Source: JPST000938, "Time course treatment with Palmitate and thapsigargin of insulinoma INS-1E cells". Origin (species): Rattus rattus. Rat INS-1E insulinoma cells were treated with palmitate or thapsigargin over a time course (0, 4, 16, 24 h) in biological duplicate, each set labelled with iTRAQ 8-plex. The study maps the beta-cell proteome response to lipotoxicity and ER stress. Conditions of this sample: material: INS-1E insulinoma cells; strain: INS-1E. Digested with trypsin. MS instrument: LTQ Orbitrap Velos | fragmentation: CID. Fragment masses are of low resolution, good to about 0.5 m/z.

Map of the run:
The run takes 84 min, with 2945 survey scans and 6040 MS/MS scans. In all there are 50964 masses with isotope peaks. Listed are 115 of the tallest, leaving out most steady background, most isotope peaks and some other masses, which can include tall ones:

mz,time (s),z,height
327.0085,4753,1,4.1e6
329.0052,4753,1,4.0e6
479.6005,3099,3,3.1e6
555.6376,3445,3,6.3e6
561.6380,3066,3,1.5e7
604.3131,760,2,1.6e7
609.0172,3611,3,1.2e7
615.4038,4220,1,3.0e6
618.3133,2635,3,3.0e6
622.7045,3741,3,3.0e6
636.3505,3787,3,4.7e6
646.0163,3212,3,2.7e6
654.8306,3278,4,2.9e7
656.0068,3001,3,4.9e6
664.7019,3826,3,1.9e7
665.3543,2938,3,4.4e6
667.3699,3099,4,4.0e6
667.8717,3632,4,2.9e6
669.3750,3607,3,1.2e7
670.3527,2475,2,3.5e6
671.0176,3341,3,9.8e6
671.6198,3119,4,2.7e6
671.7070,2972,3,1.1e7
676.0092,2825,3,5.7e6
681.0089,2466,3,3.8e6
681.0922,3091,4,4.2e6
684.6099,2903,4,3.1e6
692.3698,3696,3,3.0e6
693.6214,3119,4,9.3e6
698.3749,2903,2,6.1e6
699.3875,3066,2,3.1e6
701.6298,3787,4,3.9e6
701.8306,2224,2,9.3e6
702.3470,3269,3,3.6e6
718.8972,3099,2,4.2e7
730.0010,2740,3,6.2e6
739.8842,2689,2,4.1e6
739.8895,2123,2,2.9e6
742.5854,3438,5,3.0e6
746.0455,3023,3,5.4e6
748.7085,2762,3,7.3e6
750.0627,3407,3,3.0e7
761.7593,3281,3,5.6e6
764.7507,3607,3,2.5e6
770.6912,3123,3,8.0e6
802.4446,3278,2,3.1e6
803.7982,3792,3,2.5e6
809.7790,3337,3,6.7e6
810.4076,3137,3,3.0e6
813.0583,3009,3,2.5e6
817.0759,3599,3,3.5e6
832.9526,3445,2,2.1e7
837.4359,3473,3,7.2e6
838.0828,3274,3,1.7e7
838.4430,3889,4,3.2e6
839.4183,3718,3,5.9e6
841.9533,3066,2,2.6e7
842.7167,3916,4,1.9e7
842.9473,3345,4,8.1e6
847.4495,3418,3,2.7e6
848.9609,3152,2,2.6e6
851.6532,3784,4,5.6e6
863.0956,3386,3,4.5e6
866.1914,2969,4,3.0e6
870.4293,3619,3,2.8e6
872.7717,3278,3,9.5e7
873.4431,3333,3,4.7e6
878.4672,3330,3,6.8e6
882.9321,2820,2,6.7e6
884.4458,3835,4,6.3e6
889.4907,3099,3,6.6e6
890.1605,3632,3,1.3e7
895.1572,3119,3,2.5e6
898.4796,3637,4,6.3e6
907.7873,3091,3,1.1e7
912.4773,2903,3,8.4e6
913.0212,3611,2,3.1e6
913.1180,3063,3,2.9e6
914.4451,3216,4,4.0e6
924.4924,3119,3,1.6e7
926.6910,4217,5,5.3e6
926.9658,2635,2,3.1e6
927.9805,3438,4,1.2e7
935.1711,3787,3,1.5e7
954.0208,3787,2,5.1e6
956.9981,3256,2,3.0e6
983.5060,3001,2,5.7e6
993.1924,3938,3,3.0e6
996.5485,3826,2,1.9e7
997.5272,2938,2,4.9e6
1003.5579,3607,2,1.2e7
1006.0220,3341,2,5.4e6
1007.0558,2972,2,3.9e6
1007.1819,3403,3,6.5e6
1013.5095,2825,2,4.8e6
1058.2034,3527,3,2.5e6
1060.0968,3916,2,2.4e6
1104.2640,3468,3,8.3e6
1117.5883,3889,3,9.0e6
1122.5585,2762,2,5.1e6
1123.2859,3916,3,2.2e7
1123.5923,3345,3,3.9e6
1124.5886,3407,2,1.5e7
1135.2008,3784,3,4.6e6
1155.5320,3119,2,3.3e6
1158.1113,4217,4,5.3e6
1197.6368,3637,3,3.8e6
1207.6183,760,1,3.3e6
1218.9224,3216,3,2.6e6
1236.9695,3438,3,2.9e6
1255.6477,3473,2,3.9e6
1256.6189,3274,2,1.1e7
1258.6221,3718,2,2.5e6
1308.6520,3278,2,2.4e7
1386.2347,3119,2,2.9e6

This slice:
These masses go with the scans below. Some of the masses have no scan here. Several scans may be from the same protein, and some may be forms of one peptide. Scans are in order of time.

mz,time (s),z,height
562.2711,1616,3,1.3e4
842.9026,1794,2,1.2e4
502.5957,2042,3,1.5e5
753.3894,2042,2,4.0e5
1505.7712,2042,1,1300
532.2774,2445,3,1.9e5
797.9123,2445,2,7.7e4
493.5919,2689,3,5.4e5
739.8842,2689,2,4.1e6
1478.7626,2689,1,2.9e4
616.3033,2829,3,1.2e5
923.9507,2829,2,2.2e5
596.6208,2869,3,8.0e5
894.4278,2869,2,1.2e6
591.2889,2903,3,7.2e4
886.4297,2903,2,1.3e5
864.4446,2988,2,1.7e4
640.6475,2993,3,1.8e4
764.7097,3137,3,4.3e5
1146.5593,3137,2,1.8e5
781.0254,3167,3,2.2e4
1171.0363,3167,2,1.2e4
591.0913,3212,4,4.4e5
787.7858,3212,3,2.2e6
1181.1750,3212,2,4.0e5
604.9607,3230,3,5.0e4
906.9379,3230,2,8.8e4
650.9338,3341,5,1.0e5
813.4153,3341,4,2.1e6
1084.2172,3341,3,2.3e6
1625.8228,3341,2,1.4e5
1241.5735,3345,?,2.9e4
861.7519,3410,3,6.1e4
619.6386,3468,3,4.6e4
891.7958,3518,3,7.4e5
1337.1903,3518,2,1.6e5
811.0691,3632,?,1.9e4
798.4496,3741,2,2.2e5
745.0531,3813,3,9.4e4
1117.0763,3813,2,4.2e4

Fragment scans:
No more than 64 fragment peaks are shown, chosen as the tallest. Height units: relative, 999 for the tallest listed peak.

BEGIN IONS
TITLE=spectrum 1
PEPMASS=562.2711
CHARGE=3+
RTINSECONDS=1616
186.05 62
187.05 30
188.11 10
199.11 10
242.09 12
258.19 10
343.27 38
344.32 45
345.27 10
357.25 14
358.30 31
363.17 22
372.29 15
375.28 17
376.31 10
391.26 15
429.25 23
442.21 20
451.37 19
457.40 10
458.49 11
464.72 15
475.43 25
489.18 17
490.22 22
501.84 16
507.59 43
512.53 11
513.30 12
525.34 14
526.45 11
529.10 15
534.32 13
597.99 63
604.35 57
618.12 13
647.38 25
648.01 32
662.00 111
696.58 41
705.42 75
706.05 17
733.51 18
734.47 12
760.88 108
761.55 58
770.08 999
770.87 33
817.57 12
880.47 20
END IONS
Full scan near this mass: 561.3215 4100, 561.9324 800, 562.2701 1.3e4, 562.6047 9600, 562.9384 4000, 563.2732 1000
What each peak is:
* 363.17 = y3
* 475.43 = b5 2+
* 604.35 = b7 2+
* 662.00 = b8 2+
* 705.42 = b9 2+
* 770.08 = b10 2+
* 760.88 = b10-H2O 2+
Candidate: [iTRAQ8plex]-RVEIM[Oxidation]EEDSEQ 95%
Source protein: Ubiquitin carboxyl-terminal hydrolase (Usp14, Q5U2N2, Rattus norvegicus)

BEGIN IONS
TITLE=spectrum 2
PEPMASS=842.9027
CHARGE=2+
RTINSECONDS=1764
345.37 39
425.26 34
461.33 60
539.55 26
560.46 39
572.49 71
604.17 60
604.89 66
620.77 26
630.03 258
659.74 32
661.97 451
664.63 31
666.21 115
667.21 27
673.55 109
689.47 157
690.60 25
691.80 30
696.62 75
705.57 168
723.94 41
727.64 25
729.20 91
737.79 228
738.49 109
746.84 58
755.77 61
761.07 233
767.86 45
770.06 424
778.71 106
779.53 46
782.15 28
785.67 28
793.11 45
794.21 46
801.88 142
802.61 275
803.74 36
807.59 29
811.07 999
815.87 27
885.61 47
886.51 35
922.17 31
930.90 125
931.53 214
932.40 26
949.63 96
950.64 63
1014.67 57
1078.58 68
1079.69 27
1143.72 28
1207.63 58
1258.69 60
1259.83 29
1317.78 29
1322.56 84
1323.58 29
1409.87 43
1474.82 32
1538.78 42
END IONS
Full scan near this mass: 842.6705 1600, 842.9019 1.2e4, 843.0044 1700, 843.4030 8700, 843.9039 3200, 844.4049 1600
The same neutral mass as scan 1, at another charge, but 2 min later. The peaks in common include scan 1's b8 2+, b9 2+ and b10 2+.
What each peak is:
* 461.33 = b1
* 560.46 = b2
* 689.47 = b3
* 802.61 = b4
* 949.63 = b5
* 1078.58 = b6
* 1207.63 = b7
* 1322.56 = b8
* 661.97 = b8 2+
* 1409.87 = b9
* 705.57 = b9 2+
* 1538.78 = b10
* 770.06 = b10 2+
* 785.67 = b4-NH3
* 931.53 = b5-H2O
* 761.07 = b10-H2O 2+
* 690.60 = b3 iso1
* 803.74 = b4 iso1
* 950.64 = b5 iso1
* 1079.69 = b6 iso1
* 1323.58 = b8 iso1
Candidate: [iTRAQ8plex]-RVEIM[Oxidation]EEDSEQ 99%
Source protein: Ubiquitin carboxyl-terminal hydrolase (Usp14, Q5U2N2, Rattus norvegicus)

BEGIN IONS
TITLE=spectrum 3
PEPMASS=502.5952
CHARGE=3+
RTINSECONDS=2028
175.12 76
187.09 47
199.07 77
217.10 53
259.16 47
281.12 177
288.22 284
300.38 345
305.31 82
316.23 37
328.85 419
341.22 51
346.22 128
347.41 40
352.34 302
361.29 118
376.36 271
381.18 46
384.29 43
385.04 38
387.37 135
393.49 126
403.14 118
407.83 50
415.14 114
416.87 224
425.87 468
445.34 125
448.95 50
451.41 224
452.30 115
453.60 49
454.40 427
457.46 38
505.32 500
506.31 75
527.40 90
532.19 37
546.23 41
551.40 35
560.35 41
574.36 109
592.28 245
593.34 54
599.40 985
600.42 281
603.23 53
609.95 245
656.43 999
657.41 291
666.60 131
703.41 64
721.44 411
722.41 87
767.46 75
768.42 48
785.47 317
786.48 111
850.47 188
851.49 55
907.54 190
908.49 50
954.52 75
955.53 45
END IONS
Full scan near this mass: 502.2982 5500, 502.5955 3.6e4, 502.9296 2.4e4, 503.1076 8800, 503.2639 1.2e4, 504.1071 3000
What each peak is:
* 175.12 = y1
* 288.22 = y2
* 387.37 = y3
* 599.40 = y5
* 300.38 = y5 2+
* 656.43 = y6
* 328.85 = y6 2+
* 785.47 = y7
* 393.49 = y7 2+
* 376.36 = b1
* 505.32 = b2
* 592.28 = b3
* 721.44 = b4
* 361.29 = b4 2+
* 850.47 = b5
* 425.87 = b5 2+
* 907.54 = b6
* 454.40 = b6 2+
* 560.35 = b8 2+
* 609.95 = b9 2+
* 666.60 = b10 2+
* 767.46 = y7-H2O
* 384.29 = y7-H2O 2+
* 574.36 = b3-H2O
* 703.41 = b4-H2O
* 416.87 = b5-H2O 2+
* 445.34 = b6-H2O 2+
* 551.40 = b8-H2O 2+
* 506.31 = b2 iso1
* 593.34 = b3 iso1
* 600.42 = y5 iso1
* 657.41 = y6 iso1
* 722.41 = b4 iso1
* 786.48 = y7 iso1
* 851.49 = b5 iso1
* 908.49 = b6 iso1
Candidate: [iTRAQ8plex]-AESEEGPDVLR 99%
Source protein: Protein transport protein SEC23 (Sec23b, A0A8I5ZKS5, Rattus norvegicus)

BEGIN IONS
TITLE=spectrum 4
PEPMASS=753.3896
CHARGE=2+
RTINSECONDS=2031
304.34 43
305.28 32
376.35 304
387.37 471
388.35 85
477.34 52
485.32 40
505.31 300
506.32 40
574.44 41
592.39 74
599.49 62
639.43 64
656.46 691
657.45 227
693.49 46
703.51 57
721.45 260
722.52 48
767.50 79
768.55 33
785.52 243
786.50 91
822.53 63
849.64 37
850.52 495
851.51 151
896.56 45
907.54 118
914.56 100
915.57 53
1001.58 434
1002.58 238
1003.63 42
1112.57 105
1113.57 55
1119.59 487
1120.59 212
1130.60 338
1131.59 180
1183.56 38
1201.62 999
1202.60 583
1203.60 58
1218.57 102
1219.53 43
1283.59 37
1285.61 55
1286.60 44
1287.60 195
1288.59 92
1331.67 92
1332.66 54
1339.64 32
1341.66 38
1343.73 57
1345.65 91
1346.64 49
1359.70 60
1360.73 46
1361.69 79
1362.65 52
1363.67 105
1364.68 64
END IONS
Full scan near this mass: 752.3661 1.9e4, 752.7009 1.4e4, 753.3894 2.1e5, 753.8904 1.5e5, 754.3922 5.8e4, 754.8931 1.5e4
The same neutral mass as scan 3, at another charge and at about the same time. The peaks in common include scan 3's b3, b4, b5, b6, y3, y5, y6 and y7.
What each peak is:
* 387.37 = y3
* 599.49 = y5
* 656.46 = y6
* 785.52 = y7
* 914.56 = y8
* 1001.58 = y9
* 1130.60 = y10
* 376.35 = b1
* 505.31 = b2
* 592.39 = b3
* 721.45 = b4
* 850.52 = b5
* 907.54 = b6
* 1119.59 = b8
* 1218.57 = b9
* 1331.67 = b10
* 485.32 = y4-NH3
* 639.43 = y6-NH3
* 767.50 = y7-H2O
* 896.56 = y8-H2O
* 1112.57 = y10-H2O
* 574.44 = b3-H2O
* 703.51 = b4-H2O
* 477.34 = a2
* 693.49 = a4
* 822.53 = a5
* 388.35 = y3 iso1
* 506.32 = b2 iso1
* 657.45 = y6 iso1
* 722.52 = b4 iso1
* 786.50 = y7 iso1
* 851.51 = b5 iso1
* 915.57 = y8 iso1
* 1002.58 = y9 iso1
* 1120.59 = b8 iso1
* 1131.59 = y10 iso1
* 1219.53 = b9 iso1
* 1332.66 = b10 iso1
Candidate: [iTRAQ8plex]-AESEEGPDVLR 99%
Source protein: Protein transport protein SEC23 (Sec23b, A0A8I5ZKS5, Rattus norvegicus)

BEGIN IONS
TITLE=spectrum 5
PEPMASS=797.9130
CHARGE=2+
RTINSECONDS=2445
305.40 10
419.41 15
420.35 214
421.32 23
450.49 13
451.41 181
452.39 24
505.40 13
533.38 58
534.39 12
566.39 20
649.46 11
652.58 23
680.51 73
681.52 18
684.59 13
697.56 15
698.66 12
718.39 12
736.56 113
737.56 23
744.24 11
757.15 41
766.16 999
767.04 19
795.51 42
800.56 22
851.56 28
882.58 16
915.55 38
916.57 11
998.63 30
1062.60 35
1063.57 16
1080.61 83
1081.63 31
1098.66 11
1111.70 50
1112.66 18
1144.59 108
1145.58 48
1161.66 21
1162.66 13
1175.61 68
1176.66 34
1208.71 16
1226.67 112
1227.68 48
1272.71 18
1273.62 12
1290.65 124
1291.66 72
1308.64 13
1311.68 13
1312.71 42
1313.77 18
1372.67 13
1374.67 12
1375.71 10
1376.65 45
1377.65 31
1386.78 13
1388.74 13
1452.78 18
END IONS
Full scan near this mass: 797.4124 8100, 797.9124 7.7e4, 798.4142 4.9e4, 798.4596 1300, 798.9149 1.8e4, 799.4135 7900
What each peak is:
* 451.41 = y1
* 566.39 = y2
* 800.56 = y4
* 915.55 = y5
* 1062.60 = y6
* 1175.61 = y7
* 420.35 = b1
* 533.38 = b2
* 680.51 = b3
* 795.51 = b4
* 882.58 = b5
* 1144.59 = b7
* 652.58 = a3
* 421.32 = b1 iso1
* 452.39 = y1 iso1
* 534.39 = b2 iso1
* 681.52 = b3 iso1
* 916.57 = y5 iso1
* 1063.57 = y6 iso1
* 1145.58 = b7 iso1
* 1176.66 = y7 iso1
Candidate: [iTRAQ8plex]-DLFDSM[Oxidation]DK[iTRAQ8plex] 95%
Source protein: Ubiquitin carboxyl-terminal hydrolase (Usp14, Q5U2N2, Rattus norvegicus)

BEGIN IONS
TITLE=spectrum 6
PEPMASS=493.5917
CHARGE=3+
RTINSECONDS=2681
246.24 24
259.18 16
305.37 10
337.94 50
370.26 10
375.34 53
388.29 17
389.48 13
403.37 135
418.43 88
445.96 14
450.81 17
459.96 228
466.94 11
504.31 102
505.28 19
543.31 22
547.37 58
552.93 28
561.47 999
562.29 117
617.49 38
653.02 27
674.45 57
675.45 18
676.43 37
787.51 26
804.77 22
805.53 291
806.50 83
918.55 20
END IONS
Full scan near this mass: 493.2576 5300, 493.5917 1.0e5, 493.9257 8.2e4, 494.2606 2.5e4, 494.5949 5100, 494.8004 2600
What each peak is:
* 246.24 = y2
* 375.34 = y3
* 504.31 = y4
* 561.47 = y5
* 674.45 = y6
* 337.94 = y6 2+
* 418.43 = b1
* 547.37 = b2
* 676.43 = b3
* 805.53 = b4
* 403.37 = b4 2+
* 918.55 = b5
* 459.96 = b5 2+
* 552.93 = b7 2+
* 617.49 = b8 2+
* 653.02 = b9 2+
* 543.31 = y5-H2O
* 787.51 = b4-H2O
* 505.28 = y4 iso1
* 562.29 = y5 iso1
* 675.45 = y6 iso1
* 806.50 = b4 iso1
Candidate: [iTRAQ8plex]-IEEELGEEAR 99%
Source protein: Gamma-enolase (Eno2, P07323, Rattus norvegicus)

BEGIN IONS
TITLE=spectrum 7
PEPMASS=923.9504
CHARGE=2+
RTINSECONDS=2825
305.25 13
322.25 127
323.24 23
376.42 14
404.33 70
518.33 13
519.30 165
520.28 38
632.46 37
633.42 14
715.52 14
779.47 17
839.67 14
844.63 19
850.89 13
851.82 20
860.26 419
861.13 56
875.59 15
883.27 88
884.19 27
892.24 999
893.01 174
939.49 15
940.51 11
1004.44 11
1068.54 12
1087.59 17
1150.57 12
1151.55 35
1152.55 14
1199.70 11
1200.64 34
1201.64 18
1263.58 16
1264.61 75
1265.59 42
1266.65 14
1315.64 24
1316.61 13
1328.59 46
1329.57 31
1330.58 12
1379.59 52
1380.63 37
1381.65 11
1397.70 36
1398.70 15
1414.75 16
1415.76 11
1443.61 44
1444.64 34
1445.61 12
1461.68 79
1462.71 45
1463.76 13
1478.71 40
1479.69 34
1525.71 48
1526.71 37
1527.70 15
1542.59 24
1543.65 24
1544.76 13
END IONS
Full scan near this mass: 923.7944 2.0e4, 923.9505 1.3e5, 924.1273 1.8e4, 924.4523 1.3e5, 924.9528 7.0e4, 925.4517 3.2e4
What each peak is:
* 322.25 = y2
* 1328.59 = y10
* 1443.61 = y11
* 404.33 = b1
* 519.30 = b2
* 632.46 = b3
* 1150.57 = b7
* 1525.71 = b10
* 520.28 = b2 iso1
* 633.42 = b3 iso1
* 1329.57 = y10 iso1
* 1444.64 = y11 iso1
* 1526.71 = b10 iso1
Candidate: [iTRAQ8plex]-VDIM[Oxidation]ENQIM[Oxidation]DFR 90%
Source protein: Glutathione S-transferase Mu 5 (Gstm5, Q9Z1B2, Rattus norvegicus)

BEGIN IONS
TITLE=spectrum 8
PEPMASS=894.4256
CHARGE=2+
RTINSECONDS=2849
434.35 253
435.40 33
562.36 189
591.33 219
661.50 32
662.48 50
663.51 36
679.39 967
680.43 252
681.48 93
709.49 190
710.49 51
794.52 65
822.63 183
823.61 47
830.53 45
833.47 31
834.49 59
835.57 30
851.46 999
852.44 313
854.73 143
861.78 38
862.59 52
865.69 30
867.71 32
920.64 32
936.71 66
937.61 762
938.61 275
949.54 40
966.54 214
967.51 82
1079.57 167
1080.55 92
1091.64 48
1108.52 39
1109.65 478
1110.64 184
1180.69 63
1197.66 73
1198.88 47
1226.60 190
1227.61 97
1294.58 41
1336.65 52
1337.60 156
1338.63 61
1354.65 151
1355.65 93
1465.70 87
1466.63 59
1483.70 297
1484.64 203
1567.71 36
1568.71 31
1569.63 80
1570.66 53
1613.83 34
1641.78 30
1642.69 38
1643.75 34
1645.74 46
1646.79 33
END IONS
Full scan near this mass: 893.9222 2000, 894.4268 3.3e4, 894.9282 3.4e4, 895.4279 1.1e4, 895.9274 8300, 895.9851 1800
What each peak is:
* 679.39 = y5
* 851.46 = y7
* 966.54 = y8
* 1079.57 = y9
* 1226.60 = y10
* 1354.65 = y11
* 434.35 = b1
* 562.36 = b2
* 709.49 = b3
* 822.63 = b4
* 937.61 = b5
* 1109.65 = b7
* 1180.69 = b8
* 1613.83 = b11
* 591.33 = y4-NH3
* 833.47 = y7-H2O
* 834.49 = y7-NH3
* 949.54 = y8-NH3
* 1336.65 = y11-H2O
* 1337.60 = y11-NH3
* 920.64 = b5-NH3
* 1091.64 = b7-H2O
* 435.40 = b1 iso1
* 680.43 = y5 iso1
* 710.49 = b3 iso1
* 823.61 = b4 iso1
* 835.57 = y7-NH3 iso1
* 852.44 = y7 iso1
* 938.61 = b5 iso1
* 967.51 = y8 iso1
* 1080.55 = y9 iso1
* 1110.64 = b7 iso1
* 1227.61 = y10 iso1
* 1338.63 = y11-NH3 iso1
* 1355.65 = y11 iso1
Candidate: [iTRAQ8plex]-EQFLDGDAW[Dioxidation]TNR 85%
Source protein: Calreticulin (Calr, P18418, Rattus norvegicus)

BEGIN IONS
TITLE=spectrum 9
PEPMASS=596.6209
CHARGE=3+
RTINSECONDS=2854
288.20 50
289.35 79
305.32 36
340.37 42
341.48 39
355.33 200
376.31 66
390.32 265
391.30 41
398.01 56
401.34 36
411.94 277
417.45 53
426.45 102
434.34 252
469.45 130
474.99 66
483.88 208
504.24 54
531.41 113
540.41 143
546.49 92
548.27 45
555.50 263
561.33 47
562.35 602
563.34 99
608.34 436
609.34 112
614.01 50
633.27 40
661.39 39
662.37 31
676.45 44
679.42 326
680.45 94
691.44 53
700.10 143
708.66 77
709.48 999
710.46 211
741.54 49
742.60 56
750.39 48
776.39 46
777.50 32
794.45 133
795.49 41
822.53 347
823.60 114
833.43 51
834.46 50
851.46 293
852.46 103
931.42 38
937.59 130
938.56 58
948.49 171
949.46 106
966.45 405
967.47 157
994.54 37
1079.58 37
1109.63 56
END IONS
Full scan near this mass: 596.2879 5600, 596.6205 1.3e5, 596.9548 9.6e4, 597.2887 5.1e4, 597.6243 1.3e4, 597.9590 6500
Same neutral mass as scan 8, in a different charge state and at about the same time. The peaks in common include that scan's b3, b4, b5, b7, y5, y7, y8 and y9.
What each peak is:
* 289.35 = y2
* 390.32 = y3
* 608.34 = y4
* 679.42 = y5
* 340.37 = y5 2+
* 794.45 = y6
* 398.01 = y6 2+
* 851.46 = y7
* 426.45 = y7 2+
* 966.45 = y8
* 483.88 = y8 2+
* 1079.58 = y9
* 540.41 = y9 2+
* 614.01 = y10 2+
* 434.34 = b1
* 562.35 = b2
* 709.48 = b3
* 355.33 = b3 2+
* 822.53 = b4
* 411.94 = b4 2+
* 937.59 = b5
* 469.45 = b5 2+
* 994.54 = b6
* 1109.63 = b7
* 555.50 = b7 2+
* 700.10 = b9 2+
* 661.39 = y5-H2O
* 776.39 = y6-H2O
* 833.43 = y7-H2O
* 948.49 = y8-H2O
* 531.41 = y9-H2O 2+
* 546.49 = b7-H2O 2+
* 391.30 = y3 iso1
* 563.34 = b2 iso1
* 609.34 = y4 iso1
* 680.45 = y5 iso1
* 710.46 = b3 iso1
* 795.49 = y6 iso1
* 823.60 = b4 iso1
* 852.46 = y7 iso1
* 938.56 = b5 iso1
* 949.46 = y8-H2O iso1
* 967.47 = y8 iso1
Candidate: [iTRAQ8plex]-EQFLDGDAW[Dioxidation]TNR 90%
Source protein: Calreticulin (Calr, P18418, Rattus norvegicus)

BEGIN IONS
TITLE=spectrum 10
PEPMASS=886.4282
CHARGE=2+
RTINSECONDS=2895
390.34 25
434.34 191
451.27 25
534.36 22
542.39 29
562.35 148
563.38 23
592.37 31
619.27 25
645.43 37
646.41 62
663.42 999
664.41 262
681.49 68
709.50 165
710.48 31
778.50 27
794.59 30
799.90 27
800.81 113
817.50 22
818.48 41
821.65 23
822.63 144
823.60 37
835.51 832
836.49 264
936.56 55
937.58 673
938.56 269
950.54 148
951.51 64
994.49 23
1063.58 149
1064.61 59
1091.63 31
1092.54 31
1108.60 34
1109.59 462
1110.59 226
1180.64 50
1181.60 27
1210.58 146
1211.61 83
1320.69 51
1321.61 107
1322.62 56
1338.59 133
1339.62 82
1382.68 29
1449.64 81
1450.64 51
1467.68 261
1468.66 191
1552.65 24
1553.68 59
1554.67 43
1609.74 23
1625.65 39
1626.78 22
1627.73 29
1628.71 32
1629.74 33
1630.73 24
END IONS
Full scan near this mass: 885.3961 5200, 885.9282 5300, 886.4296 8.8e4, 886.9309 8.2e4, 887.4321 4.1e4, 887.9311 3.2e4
Relative to scan 8, this peptide measures about 15.99 Da lighter. Shared peaks include that scan's b1, b2, b3, b4, b5, b7 and b8. Moved by the same mass: that scan's y5 to 663.42, y7 to 835.51, y8 to 950.54, y9 to 1063.58, y10 to 1210.58.
What each peak is:
* 390.34 = y3
* 592.37 = y4
* 663.42 = y5
* 778.50 = y6
* 835.51 = y7
* 950.54 = y8
* 1063.58 = y9
* 1210.58 = y10
* 1338.59 = y11
* 434.34 = b1
* 562.35 = b2
* 709.50 = b3
* 822.63 = b4
* 937.58 = b5
* 994.49 = b6
* 1109.59 = b7
* 1180.64 = b8
* 1382.68 = b9
* 645.43 = y5-H2O
* 646.41 = y5-NH3
* 817.50 = y7-H2O
* 818.48 = y7-NH3
* 1320.69 = y11-H2O
* 1321.61 = y11-NH3
* 1091.63 = b7-H2O
* 534.36 = a2
* 681.49 = a3
* 794.59 = a4
* 563.38 = b2 iso1
* 664.41 = y5 iso1
* 710.48 = b3 iso1
* 823.60 = b4 iso1
* 836.49 = y7 iso1
* 938.56 = b5 iso1
* 951.51 = y8 iso1
* 1064.61 = y9 iso1
* 1110.59 = b7 iso1
* 1181.60 = b8 iso1
* 1211.61 = y10 iso1
* 1322.62 = y11-NH3 iso1
* 1339.62 = y11 iso1
Candidate: [iTRAQ8plex]-EQFLDGDAW[Oxidation]TNR 85%
Source protein: Calreticulin (Calr, P18418, Rattus norvegicus)

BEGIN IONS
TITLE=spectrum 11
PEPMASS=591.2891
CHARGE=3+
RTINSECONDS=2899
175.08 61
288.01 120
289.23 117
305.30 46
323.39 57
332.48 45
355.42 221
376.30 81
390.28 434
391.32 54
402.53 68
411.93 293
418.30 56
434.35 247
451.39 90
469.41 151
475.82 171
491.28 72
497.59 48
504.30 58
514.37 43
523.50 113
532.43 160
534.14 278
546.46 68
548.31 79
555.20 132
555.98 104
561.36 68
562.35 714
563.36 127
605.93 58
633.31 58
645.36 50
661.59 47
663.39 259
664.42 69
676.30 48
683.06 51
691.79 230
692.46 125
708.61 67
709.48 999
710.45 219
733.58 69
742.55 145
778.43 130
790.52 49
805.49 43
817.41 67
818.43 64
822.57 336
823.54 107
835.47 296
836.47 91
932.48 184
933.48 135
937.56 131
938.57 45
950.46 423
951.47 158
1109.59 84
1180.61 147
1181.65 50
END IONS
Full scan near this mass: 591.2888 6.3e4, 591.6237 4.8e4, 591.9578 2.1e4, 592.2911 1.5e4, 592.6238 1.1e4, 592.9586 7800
The same neutral mass as scan 10, at another charge and at about the same time. The peaks in common include that scan's b5, b7, b8, y3, y5, y6, y7 and y8.
What each peak is:
* 175.08 = y1
* 289.23 = y2
* 390.28 = y3
* 663.39 = y5
* 778.43 = y6
* 835.47 = y7
* 418.30 = y7 2+
* 950.46 = y8
* 475.82 = y8 2+
* 532.43 = y9 2+
* 605.93 = y10 2+
* 434.35 = b1
* 562.35 = b2
* 709.48 = b3
* 355.42 = b3 2+
* 822.57 = b4
* 411.93 = b4 2+
* 937.56 = b5
* 469.41 = b5 2+
* 1109.59 = b7
* 555.20 = b7 2+
* 1180.61 = b8
* 691.79 = b9 2+
* 742.55 = b10 2+
* 645.36 = y5-H2O
* 817.41 = y7-H2O
* 932.48 = y8-H2O
* 523.50 = y9-H2O 2+
* 805.49 = b4-NH3
* 546.46 = b7-H2O 2+
* 683.06 = b9-H2O 2+
* 733.58 = b10-H2O 2+
* 790.52 = b11-H2O 2+
* 391.32 = y3 iso1
* 563.36 = b2 iso1
* 664.42 = y5 iso1
* 710.45 = b3 iso1
* 823.54 = b4 iso1
* 836.47 = y7 iso1
* 933.48 = y8-H2O iso1
* 938.57 = b5 iso1
* 951.47 = y8 iso1
* 1181.65 = b8 iso1
Candidate: [iTRAQ8plex]-EQFLDGDAW[Oxidation]TNR 90%
Source protein: Calreticulin (Calr, P18418, Rattus norvegicus)

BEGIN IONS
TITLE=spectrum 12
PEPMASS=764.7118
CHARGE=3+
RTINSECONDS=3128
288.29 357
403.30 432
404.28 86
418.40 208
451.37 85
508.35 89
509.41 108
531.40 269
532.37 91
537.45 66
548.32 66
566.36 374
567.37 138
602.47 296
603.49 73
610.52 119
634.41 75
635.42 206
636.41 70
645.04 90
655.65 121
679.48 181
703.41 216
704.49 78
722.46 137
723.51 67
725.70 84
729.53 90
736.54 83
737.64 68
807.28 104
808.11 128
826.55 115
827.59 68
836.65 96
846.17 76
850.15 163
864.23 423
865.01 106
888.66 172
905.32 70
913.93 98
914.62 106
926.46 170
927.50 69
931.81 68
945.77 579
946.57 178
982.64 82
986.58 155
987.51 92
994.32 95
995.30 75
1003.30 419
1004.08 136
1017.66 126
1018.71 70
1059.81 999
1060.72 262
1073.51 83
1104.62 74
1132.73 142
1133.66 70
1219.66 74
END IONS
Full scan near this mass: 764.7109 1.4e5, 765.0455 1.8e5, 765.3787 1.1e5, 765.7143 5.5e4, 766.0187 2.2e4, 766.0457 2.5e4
What each peak is:
* 288.29 = y2
* 403.30 = y3
* 566.36 = y4
* 679.48 = y5
* 826.55 = y6
* 986.58 = y7
* 1073.51 = y8
* 537.45 = y8 2+
* 846.17 = y14 2+
* 418.40 = b1
* 531.40 = b2
* 602.47 = b3
* 888.66 = b6
* 1017.66 = b7
* 1132.73 = b8
* 1219.66 = b9
* 610.52 = b9 2+
* 864.23 = b13 2+
* 945.77 = b14 2+
* 1003.30 = b15 2+
* 1059.81 = b16 2+
* 548.32 = y4-H2O
* 645.04 = b10-H2O 2+
* 404.28 = y3 iso1
* 532.37 = b2 iso1
* 567.37 = y4 iso1
* 603.49 = b3 iso1
* 827.59 = y6 iso1
* 987.51 = y7 iso1
* 1018.71 = b7 iso1
* 1133.66 = b8 iso1
Candidate: [iTRAQ8plex]-LLATGQEDSSC[Carbamidomethyl]M[Oxidation]LYDIR 99%
Source protein: WD repeat domain 47 (Wdr47, G3V9M3, Rattus norvegicus)

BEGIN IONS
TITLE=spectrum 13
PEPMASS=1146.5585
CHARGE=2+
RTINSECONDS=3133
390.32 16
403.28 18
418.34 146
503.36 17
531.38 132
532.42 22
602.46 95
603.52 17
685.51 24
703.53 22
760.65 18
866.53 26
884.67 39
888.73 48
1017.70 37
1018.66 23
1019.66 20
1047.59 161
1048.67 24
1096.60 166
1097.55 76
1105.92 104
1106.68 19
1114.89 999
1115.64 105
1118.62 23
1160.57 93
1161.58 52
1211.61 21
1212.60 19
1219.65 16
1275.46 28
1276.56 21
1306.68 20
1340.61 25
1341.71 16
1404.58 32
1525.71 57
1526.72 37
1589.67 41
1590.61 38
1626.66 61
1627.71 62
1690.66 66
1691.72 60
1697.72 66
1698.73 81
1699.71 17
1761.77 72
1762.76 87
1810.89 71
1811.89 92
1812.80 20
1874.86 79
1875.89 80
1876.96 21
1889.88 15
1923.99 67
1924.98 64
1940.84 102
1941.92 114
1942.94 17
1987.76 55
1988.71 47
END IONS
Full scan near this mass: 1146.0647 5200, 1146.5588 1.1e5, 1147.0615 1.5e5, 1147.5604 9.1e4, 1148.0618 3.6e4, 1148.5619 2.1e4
Same neutral mass as scan 12, in a different charge state and at about the same time. Shared peaks include scan 12's b1, b2, b3, b6, b7, b9 and y3.
What each peak is:
* 403.28 = y3
* 1160.57 = y9
* 1275.46 = y10
* 1404.58 = y11
* 1589.67 = y13
* 1690.66 = y14
* 1761.77 = y15
* 1874.86 = y16
* 418.34 = b1
* 531.38 = b2
* 602.46 = b3
* 703.53 = b4
* 888.73 = b6
* 1017.70 = b7
* 1219.65 = b9
* 1306.68 = b10
* 1889.88 = b14
* 685.51 = b4-H2O
* 390.32 = a1
* 503.36 = a2
* 532.42 = b2 iso1
* 603.52 = b3 iso1
* 1018.66 = b7 iso1
* 1161.58 = y9 iso1
* 1276.56 = y10 iso1
* 1590.61 = y13 iso1
* 1691.72 = y14 iso1
* 1762.76 = y15 iso1
* 1875.89 = y16 iso1
Candidate: [iTRAQ8plex]-LLATGQEDSSC[Carbamidomethyl]M[Oxidation]LYDIR 99%
Source protein: WD repeat domain 47 (Wdr47, G3V9M3, Rattus norvegicus)

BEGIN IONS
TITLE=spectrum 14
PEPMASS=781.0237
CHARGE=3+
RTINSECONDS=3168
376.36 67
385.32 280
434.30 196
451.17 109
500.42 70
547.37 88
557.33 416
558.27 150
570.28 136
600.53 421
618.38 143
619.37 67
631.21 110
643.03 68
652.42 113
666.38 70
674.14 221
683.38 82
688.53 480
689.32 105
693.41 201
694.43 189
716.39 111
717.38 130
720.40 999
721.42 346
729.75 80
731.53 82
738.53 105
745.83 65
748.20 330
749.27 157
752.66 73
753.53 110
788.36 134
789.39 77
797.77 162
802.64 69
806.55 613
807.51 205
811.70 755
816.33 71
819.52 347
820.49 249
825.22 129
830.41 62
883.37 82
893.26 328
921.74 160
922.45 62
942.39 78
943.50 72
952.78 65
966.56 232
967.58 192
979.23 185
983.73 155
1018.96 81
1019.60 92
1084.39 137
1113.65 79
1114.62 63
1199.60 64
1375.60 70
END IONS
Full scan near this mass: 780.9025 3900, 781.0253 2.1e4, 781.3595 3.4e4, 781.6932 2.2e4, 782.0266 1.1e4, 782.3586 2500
What each peak is:
* 385.32 = y3
* 500.42 = y4
* 557.33 = y5
* 720.40 = y6
* 819.52 = y7
* 825.22 = y13 2+
* 434.30 = b1
* 693.41 = b3
* 806.55 = b4
* 1113.65 = b6
* 811.70 = b10 2+
* 893.26 = b11 2+
* 921.74 = b12 2+
* 979.23 = b13 2+
* 1084.39 = b15 2+
* 688.53 = y11 2+ or b8 2+
* 966.56 = y8 or b5
* 558.27 = y5 iso1
* 721.42 = y6 iso1
* 807.51 = b4 iso1
* 1114.62 = b6 iso1
Candidate: [iTRAQ8plex]-EC[Carbamidomethyl]VIC[Carbamidomethyl]M[Oxidation]M[Oxidation]DFVYGDPIR 99%
Source protein: RING finger protein 11 (Rnf11, A6JYZ1, Rattus norvegicus)

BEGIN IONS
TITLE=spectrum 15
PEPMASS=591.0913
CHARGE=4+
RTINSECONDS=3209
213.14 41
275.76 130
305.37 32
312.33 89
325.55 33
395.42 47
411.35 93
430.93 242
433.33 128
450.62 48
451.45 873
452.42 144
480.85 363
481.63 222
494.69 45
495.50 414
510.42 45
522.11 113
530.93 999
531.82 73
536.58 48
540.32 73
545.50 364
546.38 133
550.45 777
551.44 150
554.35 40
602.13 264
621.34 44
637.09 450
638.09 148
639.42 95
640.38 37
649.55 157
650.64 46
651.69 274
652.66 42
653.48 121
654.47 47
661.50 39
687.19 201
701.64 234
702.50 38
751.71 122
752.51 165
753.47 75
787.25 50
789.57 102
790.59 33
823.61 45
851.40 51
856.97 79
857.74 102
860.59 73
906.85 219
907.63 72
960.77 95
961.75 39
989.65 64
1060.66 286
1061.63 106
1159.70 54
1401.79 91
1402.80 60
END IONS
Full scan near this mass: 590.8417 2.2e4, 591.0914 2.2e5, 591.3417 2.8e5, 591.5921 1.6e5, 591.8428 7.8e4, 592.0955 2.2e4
What each peak is:
* 451.45 = y1
* 550.45 = y2
* 275.76 = y2 2+
* 649.55 = y3
* 325.55 = y3 2+
* 960.77 = y6
* 480.85 = y6 2+
* 545.50 = y7 2+
* 602.13 = y8 2+
* 651.69 = y9 2+
* 687.19 = y10 2+
* 751.71 = y11 2+
* 787.25 = y12 2+
* 433.33 = b1
* 661.50 = b3
* 789.57 = b4
* 860.59 = b5
* 430.93 = b5 2+
* 989.65 = b6
* 495.50 = b6 2+
* 1060.66 = b7
* 530.93 = b7 2+
* 1159.70 = b8
* 637.09 = b9 2+
* 1401.79 = b10
* 701.64 = b10 2+
* 856.97 = b13 2+
* 906.85 = b14 2+
* 452.42 = y1 iso1
* 551.44 = y2 iso1
* 650.64 = y3 iso1
* 790.59 = b4 iso1
* 961.75 = y6 iso1
* 1061.63 = b7 iso1
* 1402.80 = b10 iso1
Candidate: [iTRAQ8plex]-QLDQAEAVLEPDVVVK[iTRAQ8plex] 99%
Source protein: Selenoprotein S (Selenos, Q8VHV8, Rattus norvegicus)

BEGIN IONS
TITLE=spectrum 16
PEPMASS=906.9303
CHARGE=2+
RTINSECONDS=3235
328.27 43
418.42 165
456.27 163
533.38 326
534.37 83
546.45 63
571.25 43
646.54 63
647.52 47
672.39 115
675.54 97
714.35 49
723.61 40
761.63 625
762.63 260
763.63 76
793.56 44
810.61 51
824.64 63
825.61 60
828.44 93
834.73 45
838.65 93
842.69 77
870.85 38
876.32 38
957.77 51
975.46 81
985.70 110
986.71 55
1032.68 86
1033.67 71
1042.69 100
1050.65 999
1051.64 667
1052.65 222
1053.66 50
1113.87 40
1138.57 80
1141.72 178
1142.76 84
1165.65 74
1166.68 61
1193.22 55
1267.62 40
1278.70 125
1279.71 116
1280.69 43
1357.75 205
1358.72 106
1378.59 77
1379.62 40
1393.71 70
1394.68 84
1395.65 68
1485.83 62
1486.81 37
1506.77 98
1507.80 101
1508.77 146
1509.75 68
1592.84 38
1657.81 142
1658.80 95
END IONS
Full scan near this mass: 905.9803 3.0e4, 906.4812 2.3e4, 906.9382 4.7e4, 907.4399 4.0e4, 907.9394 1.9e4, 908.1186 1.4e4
What each peak is:
* 328.27 = y3
* 456.27 = y5
* 571.25 = y6
* 672.39 = y7
* 828.44 = y9
* 975.46 = y10
* 1138.57 = y11
* 1267.62 = y12
* 418.42 = b1
* 546.45 = b2
* 675.54 = b3
* 838.65 = b4
* 985.70 = b5
* 1042.69 = b6
* 1141.72 = b7
* 1357.75 = b9
* 1485.83 = b11
* 1657.81 = b13
* 1378.59 = y13-NH3
* 810.61 = a4
* 957.77 = a5
* 986.71 = b5 iso1
* 1142.76 = b7 iso1
* 1358.72 = b9 iso1
* 1379.62 = y13-NH3 iso1
* 1486.81 = b11 iso1
* 1658.80 = b13 iso1
Candidate: [iTRAQ8plex]-LQEYFGVTDGAGDH 90%
Source protein: Inosine triphosphate pyrophosphatase (Itpa, D3ZW55, Rattus norvegicus)

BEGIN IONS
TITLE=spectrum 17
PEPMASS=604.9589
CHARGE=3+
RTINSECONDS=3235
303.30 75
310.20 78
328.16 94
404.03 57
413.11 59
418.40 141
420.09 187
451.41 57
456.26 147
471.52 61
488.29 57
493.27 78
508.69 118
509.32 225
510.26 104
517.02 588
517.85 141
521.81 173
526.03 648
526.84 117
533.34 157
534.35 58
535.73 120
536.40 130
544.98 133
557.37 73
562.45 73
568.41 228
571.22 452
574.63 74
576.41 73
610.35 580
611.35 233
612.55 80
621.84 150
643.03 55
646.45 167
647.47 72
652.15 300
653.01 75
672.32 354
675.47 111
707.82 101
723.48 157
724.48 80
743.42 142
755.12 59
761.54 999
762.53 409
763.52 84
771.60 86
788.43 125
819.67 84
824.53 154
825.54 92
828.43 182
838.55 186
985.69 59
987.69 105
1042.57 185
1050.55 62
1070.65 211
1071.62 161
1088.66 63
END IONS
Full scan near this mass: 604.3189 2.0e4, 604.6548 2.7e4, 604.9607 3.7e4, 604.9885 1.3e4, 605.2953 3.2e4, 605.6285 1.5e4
Same neutral mass as scan 16, at another charge and at about the same time. The peaks in common include that scan's b4, b5, b6, y3, y5, y6, y7 and y9.
What each peak is:
* 328.16 = y3
* 456.26 = y5
* 571.22 = y6
* 672.32 = y7
* 828.43 = y9
* 488.29 = y10 2+
* 418.40 = b1
* 675.47 = b3
* 838.55 = b4
* 985.69 = b5
* 1042.57 = b6
* 621.84 = b8 2+
* 707.82 = b10 2+
* 743.42 = b11 2+
* 310.20 = y3-H2O
* 562.45 = b7-H2O 2+
Candidate: [iTRAQ8plex]-LQEYFGVTDGAGDH 99%
Source protein: Inosine triphosphate pyrophosphatase (Itpa, D3ZW55, Rattus norvegicus)

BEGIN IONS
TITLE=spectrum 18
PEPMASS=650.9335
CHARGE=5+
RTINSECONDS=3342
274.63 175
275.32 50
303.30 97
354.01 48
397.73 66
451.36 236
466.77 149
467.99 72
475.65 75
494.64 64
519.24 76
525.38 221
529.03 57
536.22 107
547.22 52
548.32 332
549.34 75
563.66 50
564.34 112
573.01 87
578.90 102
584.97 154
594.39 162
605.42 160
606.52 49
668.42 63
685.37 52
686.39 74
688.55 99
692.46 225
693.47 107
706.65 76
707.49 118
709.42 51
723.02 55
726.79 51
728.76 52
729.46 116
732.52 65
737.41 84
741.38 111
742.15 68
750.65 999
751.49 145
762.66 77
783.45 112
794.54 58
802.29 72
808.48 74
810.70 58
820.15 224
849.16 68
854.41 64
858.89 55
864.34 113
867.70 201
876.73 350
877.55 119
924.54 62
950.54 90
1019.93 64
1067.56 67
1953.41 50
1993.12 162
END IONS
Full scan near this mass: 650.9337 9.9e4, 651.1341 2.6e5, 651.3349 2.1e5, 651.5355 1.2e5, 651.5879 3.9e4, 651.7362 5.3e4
What each peak is:
* 451.36 = y1
* 548.32 = y2
* 274.63 = y2 2+
* 605.42 = y3
* 303.30 = y3 2+
* 692.46 = y4
* 750.65 = y11 2+
* 594.39 = b2
* 707.49 = b3
* 794.54 = b4
* 397.73 = b4 2+
* 1067.56 = b7
* 820.15 = b12 2+
* 876.73 = b13 2+
* 950.54 = b6-H2O
* 867.70 = b13-H2O 2+
* 549.34 = y2 iso1
* 606.52 = y3 iso1
* 693.47 = y4 iso1
Candidate: [iTRAQ8plex]-C[Carbamidomethyl]ELSSSVQTDINLPYLTM[Oxidation]DASGPK[iTRAQ8plex] 90%
Source protein: Stress-70 protein, mitochondrial (Hspa9, P48721, Rattus norvegicus)

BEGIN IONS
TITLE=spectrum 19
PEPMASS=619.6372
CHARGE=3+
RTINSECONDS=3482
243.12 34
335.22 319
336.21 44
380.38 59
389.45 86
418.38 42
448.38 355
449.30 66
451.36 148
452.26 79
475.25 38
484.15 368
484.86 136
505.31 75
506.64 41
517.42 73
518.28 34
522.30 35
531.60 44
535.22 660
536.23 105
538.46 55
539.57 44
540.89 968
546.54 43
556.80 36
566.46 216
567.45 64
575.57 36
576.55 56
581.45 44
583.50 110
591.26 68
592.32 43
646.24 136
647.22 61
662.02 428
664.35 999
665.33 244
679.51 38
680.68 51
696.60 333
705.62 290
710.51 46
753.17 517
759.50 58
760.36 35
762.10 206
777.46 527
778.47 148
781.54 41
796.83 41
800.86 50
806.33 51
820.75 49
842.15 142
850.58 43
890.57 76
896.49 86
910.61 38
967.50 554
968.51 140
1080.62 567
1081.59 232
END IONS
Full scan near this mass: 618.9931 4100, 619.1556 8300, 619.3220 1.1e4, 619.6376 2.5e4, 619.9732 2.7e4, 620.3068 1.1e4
What each peak is:
* 335.22 = y2
* 448.38 = y3
* 535.22 = y4
* 664.35 = y5
* 777.46 = y6
* 389.45 = y6 2+
* 890.57 = y7
* 581.45 = b2
* 710.51 = b3
* 781.54 = b4
* 896.49 = b5
* 967.50 = b6
* 484.15 = b6 2+
* 1080.62 = b7
* 540.89 = b7 2+
* 662.02 = b9 2+
* 705.62 = b10 2+
* 762.10 = b11 2+
* 842.15 = b12 2+
* 475.25 = b6-H2O 2+
* 696.60 = b10-H2O 2+
* 753.17 = b11-H2O 2+
* 449.30 = y3 iso1
* 536.23 = y4 iso1
* 665.33 = y5 iso1
* 778.47 = y6 iso1
* 968.51 = b6 iso1
* 1081.59 = b7 iso1
Candidate: [iTRAQ8plex]-M[Oxidation]EEADALIESLC[Carbamidomethyl]R 99%
Source protein: 26S proteasome non-ATPase regulatory subunit 1 (Psmd1, O88761, Rattus norvegicus)

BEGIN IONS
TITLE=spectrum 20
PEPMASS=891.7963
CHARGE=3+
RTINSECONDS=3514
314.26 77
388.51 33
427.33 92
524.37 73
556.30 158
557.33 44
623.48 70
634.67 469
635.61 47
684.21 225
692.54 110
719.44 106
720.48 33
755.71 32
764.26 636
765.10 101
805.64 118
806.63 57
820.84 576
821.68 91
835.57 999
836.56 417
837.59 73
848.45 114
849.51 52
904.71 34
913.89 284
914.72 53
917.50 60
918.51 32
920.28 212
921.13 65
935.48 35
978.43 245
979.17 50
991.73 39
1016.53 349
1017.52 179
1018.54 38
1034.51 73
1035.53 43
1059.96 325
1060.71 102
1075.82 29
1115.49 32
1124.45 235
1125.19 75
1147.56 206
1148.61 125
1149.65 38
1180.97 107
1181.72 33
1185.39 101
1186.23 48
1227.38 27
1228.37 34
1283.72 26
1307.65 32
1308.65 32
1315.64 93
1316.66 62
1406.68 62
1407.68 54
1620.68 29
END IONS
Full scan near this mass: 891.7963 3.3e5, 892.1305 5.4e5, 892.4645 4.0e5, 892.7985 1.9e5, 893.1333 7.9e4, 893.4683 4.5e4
What each peak is:
* 524.37 = y4
* 623.48 = y5
* 835.57 = y7
* 634.67 = y8 2+
* 684.21 = y9 2+
* 764.26 = y10 2+
* 820.84 = y11 2+
* 913.89 = y13 2+
* 978.43 = y14 2+
* 1059.96 = y15 2+
* 1124.45 = y16 2+
* 1180.97 = y17 2+
* 314.26 = b3
* 427.33 = b4
* 556.30 = b5
* 719.44 = b6
* 848.45 = b7
* 935.48 = b8
* 1034.51 = b9
* 1147.56 = b10
* 1307.65 = b11
* 1406.68 = b12
* 920.28 = b13 2+
* 1075.82 = b16 2+
* 904.71 = y13-H2O 2+
* 917.50 = b8-H2O
* 1016.53 = b9-H2O
* 557.33 = b5 iso1
* 836.56 = y7 iso1
* 849.51 = b7 iso1
* 918.51 = b8-H2O iso1
* 1017.52 = b9-H2O iso1
* 1035.53 = b9 iso1
* 1148.61 = b10 iso1
* 1308.65 = b11 iso1
* 1407.68 = b12 iso1
Candidate: [Acetyl]-AAELEYESVLC[Carbamidomethyl]VK[iTRAQ8plex]PDVSVYR 99%
Source protein: Adaptin ear-binding coat-associated protein 1 (Necap1, P69682, Rattus norvegicus)

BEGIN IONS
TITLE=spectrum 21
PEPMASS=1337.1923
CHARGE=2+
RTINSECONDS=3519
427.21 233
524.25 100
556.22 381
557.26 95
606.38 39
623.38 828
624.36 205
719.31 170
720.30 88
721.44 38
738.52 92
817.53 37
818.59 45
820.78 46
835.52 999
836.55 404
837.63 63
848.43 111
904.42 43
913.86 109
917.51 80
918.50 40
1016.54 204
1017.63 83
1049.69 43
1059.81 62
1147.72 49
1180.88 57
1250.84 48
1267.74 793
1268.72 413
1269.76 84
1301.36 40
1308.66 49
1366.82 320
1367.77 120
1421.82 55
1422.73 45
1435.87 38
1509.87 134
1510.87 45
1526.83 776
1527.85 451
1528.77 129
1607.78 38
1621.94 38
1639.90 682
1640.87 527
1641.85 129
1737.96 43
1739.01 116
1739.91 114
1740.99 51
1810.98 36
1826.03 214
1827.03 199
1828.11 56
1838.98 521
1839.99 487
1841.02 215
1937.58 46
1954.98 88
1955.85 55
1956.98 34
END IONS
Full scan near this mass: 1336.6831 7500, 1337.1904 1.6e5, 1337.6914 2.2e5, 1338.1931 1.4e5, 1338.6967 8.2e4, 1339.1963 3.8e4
Same neutral mass as scan 20, in a different charge state and at about the same time. Shared peaks include that scan's b7, b10, y4, y5, y7, y13 2+, y15 2+ and y17 2+.
What each peak is:
* 524.25 = y4
* 623.38 = y5
* 738.52 = y6
* 835.52 = y7
* 1267.74 = y8
* 1366.82 = y9
* 1526.83 = y10
* 1639.90 = y11
* 1739.01 = y12
* 1826.03 = y13
* 913.86 = y13 2+
* 1954.98 = y14
* 1059.81 = y15 2+
* 1180.88 = y17 2+
* 427.21 = b4
* 556.22 = b5
* 719.31 = b6
* 848.43 = b7
* 1147.72 = b10
* 1838.98 = b13
* 606.38 = y5-NH3
* 817.53 = y7-H2O
* 1509.87 = y10-NH3
* 1621.94 = y11-H2O
* 917.51 = b8-H2O
* 1016.54 = b9-H2O
* 1810.98 = a13
* 557.26 = b5 iso1
* 624.36 = y5 iso1
* 720.30 = b6 iso1
* 836.55 = y7 iso1
* 918.50 = b8-H2O iso1
* 1017.63 = b9-H2O iso1
* 1268.72 = y8 iso1
* 1367.77 = y9 iso1
* 1510.87 = y10-NH3 iso1
* 1527.85 = y10 iso1
* 1640.87 = y11 iso1
* 1739.91 = y12 iso1
* 1827.03 = y13 iso1
* 1839.99 = b13 iso1
* 1955.85 = y14 iso1
Candidate: [Acetyl]-AAELEYESVLC[Carbamidomethyl]VK[iTRAQ8plex]PDVSVYR 99%
Source protein: Adaptin ear-binding coat-associated protein 1 (Necap1, P69682, Rattus norvegicus)

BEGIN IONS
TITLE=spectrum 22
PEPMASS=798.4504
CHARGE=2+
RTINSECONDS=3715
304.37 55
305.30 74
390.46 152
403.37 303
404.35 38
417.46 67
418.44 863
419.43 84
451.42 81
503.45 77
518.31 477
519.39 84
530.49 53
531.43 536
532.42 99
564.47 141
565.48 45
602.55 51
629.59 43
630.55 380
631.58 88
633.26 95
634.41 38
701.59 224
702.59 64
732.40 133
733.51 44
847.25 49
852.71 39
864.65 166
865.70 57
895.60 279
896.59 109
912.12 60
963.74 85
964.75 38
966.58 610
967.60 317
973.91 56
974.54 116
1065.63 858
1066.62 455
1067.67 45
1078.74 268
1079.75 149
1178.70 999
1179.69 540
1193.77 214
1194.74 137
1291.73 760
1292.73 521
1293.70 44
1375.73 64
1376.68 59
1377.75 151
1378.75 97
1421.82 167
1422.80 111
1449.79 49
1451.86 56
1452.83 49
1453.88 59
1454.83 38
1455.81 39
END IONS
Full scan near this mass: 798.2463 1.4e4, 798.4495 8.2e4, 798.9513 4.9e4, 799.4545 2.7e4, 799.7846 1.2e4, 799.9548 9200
What each peak is:
* 403.37 = y3
* 518.31 = y4
* 633.26 = y5
* 732.40 = y6
* 895.60 = y7
* 966.58 = y8
* 1065.63 = y9
* 1178.70 = y10
* 418.44 = b1
* 531.43 = b2
* 630.55 = b3
* 701.59 = b4
* 864.65 = b5
* 963.74 = b6
* 1078.74 = b7
* 1193.77 = b8
* 1421.82 = b10
* 390.46 = a1
* 503.45 = a2
* 602.55 = a3
* 404.35 = y3 iso1
* 419.43 = b1 iso1
* 519.39 = y4 iso1
* 532.42 = b2 iso1
* 631.58 = b3 iso1
* 634.41 = y5 iso1
* 702.59 = b4 iso1
* 733.51 = y6 iso1
* 865.70 = b5 iso1
* 896.59 = y7 iso1
* 964.75 = b6 iso1
* 967.60 = y8 iso1
* 1066.62 = y9 iso1
* 1079.75 = b7 iso1
* 1179.69 = y10 iso1
* 1194.74 = b8 iso1
* 1422.80 = b10 iso1
Candidate: [iTRAQ8plex]-LIVAYVDDLDR 99%
Source protein: Transcription elongation regulator 1 (Tcerg1, A0ABK0LU61, Rattus norvegicus)

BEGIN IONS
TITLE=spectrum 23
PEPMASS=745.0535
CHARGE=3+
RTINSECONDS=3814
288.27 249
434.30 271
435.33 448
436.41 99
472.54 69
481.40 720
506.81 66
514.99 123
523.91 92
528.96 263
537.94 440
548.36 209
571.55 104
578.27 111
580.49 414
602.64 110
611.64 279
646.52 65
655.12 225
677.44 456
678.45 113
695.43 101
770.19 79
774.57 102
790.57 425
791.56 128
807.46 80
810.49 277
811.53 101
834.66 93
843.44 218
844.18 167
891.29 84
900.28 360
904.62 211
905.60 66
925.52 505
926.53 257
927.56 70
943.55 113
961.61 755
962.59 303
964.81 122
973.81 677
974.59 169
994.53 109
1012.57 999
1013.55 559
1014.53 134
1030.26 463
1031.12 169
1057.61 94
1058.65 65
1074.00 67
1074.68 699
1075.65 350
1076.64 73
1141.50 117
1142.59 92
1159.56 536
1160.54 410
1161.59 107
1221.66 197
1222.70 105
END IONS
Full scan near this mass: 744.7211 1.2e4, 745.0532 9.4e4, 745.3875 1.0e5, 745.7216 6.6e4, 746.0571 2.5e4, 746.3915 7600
What each peak is:
* 288.27 = y2
* 435.33 = y3
* 548.36 = y4
* 695.43 = y5
* 810.49 = y6
* 925.52 = y7
* 1012.57 = y8
* 506.81 = y8 2+
* 1159.56 = y9
* 580.49 = y9 2+
* 434.30 = b1
* 578.27 = b3
* 677.44 = b4
* 790.57 = b5
* 904.62 = b6
* 961.61 = b7
* 1074.68 = b8
* 537.94 = b8 2+
* 1221.66 = b9
* 611.64 = b9 2+
* 655.12 = b10 2+
* 843.44 = b13 2+
* 973.81 = b15 2+
* 1030.26 = b16 2+
* 994.53 = y8-H2O
* 943.55 = b7-H2O
* 1057.61 = b8-NH3
* 528.96 = b8-H2O 2+
* 602.64 = b9-H2O 2+
* 834.66 = b13-H2O 2+
* 900.28 = b14 2+ or y16 2+
* 436.41 = y3 iso1
* 791.56 = b5 iso1
* 811.53 = y6 iso1
* 905.60 = b6 iso1
* 926.53 = y7 iso1
* 962.59 = b7 iso1
* 1013.55 = y8 iso1
* 1058.65 = b8-NH3 iso1
* 1075.65 = b8 iso1
* 1160.54 = y9 iso1
* 1222.70 = b9 iso1
Candidate: [iTRAQ8plex]-ESGVINGLFSDDM[Oxidation]LFLR 99%
Source protein: WD repeat domain 47 (Wdr47, G3V9M3, Rattus norvegicus)

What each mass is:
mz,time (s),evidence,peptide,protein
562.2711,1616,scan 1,[iTRAQ8plex]-RVEIM[Oxidation]EEDSEQ,Usp14
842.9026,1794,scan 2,[iTRAQ8plex]-RVEIM[Oxidation]EEDSEQ,Usp14
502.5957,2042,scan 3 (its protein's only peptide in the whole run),[iTRAQ8plex]-AESEEGPDVLR,Sec23b (rests on one peptide)
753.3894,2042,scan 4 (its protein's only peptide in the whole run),[iTRAQ8plex]-AESEEGPDVLR,Sec23b (rests on one peptide)
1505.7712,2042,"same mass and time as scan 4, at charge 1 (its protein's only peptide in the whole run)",[iTRAQ8plex]-AESEEGPDVLR,Sec23b (rests on one peptide)
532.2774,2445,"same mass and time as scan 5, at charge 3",[iTRAQ8plex]-DLFDSM[Oxidation]DK[iTRAQ8plex],Usp14
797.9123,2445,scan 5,[iTRAQ8plex]-DLFDSM[Oxidation]DK[iTRAQ8plex],Usp14
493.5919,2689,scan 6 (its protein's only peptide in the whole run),[iTRAQ8plex]-IEEELGEEAR,Eno2 (rests on one peptide)
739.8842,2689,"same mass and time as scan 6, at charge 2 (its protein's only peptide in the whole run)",[iTRAQ8plex]-IEEELGEEAR,Eno2 (rests on one peptide)
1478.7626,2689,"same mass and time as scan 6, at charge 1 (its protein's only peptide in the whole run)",[iTRAQ8plex]-IEEELGEEAR,Eno2 (rests on one peptide)
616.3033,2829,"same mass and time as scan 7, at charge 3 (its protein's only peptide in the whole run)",[iTRAQ8plex]-VDIM[Oxidation]ENQIM[Oxidation]DFR,Gstm5 (rests on one peptide)
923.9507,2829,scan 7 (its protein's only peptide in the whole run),[iTRAQ8plex]-VDIM[Oxidation]ENQIM[Oxidation]DFR,Gstm5 (rests on one peptide)
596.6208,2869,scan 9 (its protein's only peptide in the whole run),[iTRAQ8plex]-EQFLDGDAW[Dioxidation]TNR,Calr (rests on one peptide)
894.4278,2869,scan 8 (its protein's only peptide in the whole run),[iTRAQ8plex]-EQFLDGDAW[Dioxidation]TNR,Calr (rests on one peptide)
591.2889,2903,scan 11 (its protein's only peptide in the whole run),[iTRAQ8plex]-EQFLDGDAW[Oxidation]TNR,Calr (rests on one peptide)
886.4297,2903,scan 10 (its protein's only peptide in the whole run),[iTRAQ8plex]-EQFLDGDAW[Oxidation]TNR,Calr (rests on one peptide)
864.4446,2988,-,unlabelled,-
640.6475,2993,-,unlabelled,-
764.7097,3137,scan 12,[iTRAQ8plex]-LLATGQEDSSC[Carbamidomethyl]M[Oxidation]LYDIR,Wdr47
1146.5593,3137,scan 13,[iTRAQ8plex]-LLATGQEDSSC[Carbamidomethyl]M[Oxidation]LYDIR,Wdr47
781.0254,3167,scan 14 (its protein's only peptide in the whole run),[iTRAQ8plex]-EC[Carbamidomethyl]VIC[Carbamidomethyl]M[Oxidation]M[Oxidation]DFVYGDPIR,Rnf11 (rests on one peptide)
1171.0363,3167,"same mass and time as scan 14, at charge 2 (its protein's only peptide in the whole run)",[iTRAQ8plex]-EC[Carbamidomethyl]VIC[Carbamidomethyl]M[Oxidation]M[Oxidation]DFVYGDPIR,Rnf11 (rests on one peptide)
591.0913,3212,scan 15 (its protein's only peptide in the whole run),[iTRAQ8plex]-QLDQAEAVLEPDVVVK[iTRAQ8plex],Selenos (rests on one peptide)
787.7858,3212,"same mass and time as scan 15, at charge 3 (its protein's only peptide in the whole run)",[iTRAQ8plex]-QLDQAEAVLEPDVVVK[iTRAQ8plex],Selenos (rests on one peptide)
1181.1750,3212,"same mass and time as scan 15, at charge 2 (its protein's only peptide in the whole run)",[iTRAQ8plex]-QLDQAEAVLEPDVVVK[iTRAQ8plex],Selenos (rests on one peptide)
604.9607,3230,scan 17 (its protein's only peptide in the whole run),[iTRAQ8plex]-LQEYFGVTDGAGDH,Itpa (rests on one peptide)
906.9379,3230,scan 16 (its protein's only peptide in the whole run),[iTRAQ8plex]-LQEYFGVTDGAGDH,Itpa (rests on one peptide)
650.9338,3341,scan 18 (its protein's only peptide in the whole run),[iTRAQ8plex]-C[Carbamidomethyl]ELSSSVQTDINLPYLTM[Oxidation]DASGPK[iTRAQ8plex],Hspa9 (rests on one peptide)
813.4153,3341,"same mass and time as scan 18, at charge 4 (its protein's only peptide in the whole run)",[iTRAQ8plex]-C[Carbamidomethyl]ELSSSVQTDINLPYLTM[Oxidation]DASGPK[iTRAQ8plex],Hspa9 (rests on one peptide)
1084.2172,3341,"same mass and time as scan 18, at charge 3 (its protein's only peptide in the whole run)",[iTRAQ8plex]-C[Carbamidomethyl]ELSSSVQTDINLPYLTM[Oxidation]DASGPK[iTRAQ8plex],Hspa9 (rests on one peptide)
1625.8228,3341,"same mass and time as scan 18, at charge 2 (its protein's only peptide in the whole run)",[iTRAQ8plex]-C[Carbamidomethyl]ELSSSVQTDINLPYLTM[Oxidation]DASGPK[iTRAQ8plex],Hspa9 (rests on one peptide)
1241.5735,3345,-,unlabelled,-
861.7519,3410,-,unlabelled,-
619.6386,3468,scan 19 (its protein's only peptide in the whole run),[iTRAQ8plex]-M[Oxidation]EEADALIESLC[Carbamidomethyl]R,Psmd1 (rests on one peptide)
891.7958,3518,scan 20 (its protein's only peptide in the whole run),[Acetyl]-AAELEYESVLC[Carbamidomethyl]VK[iTRAQ8plex]PDVSVYR,Necap1 (rests on one peptide)
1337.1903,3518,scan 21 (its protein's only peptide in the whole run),[Acetyl]-AAELEYESVLC[Carbamidomethyl]VK[iTRAQ8plex]PDVSVYR,Necap1 (rests on one peptide)
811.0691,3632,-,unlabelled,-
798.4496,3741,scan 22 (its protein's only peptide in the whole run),[iTRAQ8plex]-LIVAYVDDLDR,Tcerg1 (rests on one peptide)
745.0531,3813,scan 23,[iTRAQ8plex]-ESGVINGLFSDDM[Oxidation]LFLR,Wdr47
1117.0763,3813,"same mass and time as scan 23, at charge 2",[iTRAQ8plex]-ESGVINGLFSDDM[Oxidation]LFLR,Wdr47

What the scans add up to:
- Scans 1, 2 and 5: 2 peptides of Ubiquitin carboxyl-terminal hydrolase (Usp14, Q5U2N2, Rattus norvegicus). These scans cover residues 158-165 and 483-493 of its 493 residues.
- Scans 12, 13 and 23: 2 peptides of WD repeat domain 47 (Wdr47, G3V9M3, Rattus norvegicus). These scans cover residues 37-53 and 823-839 of its 928 residues.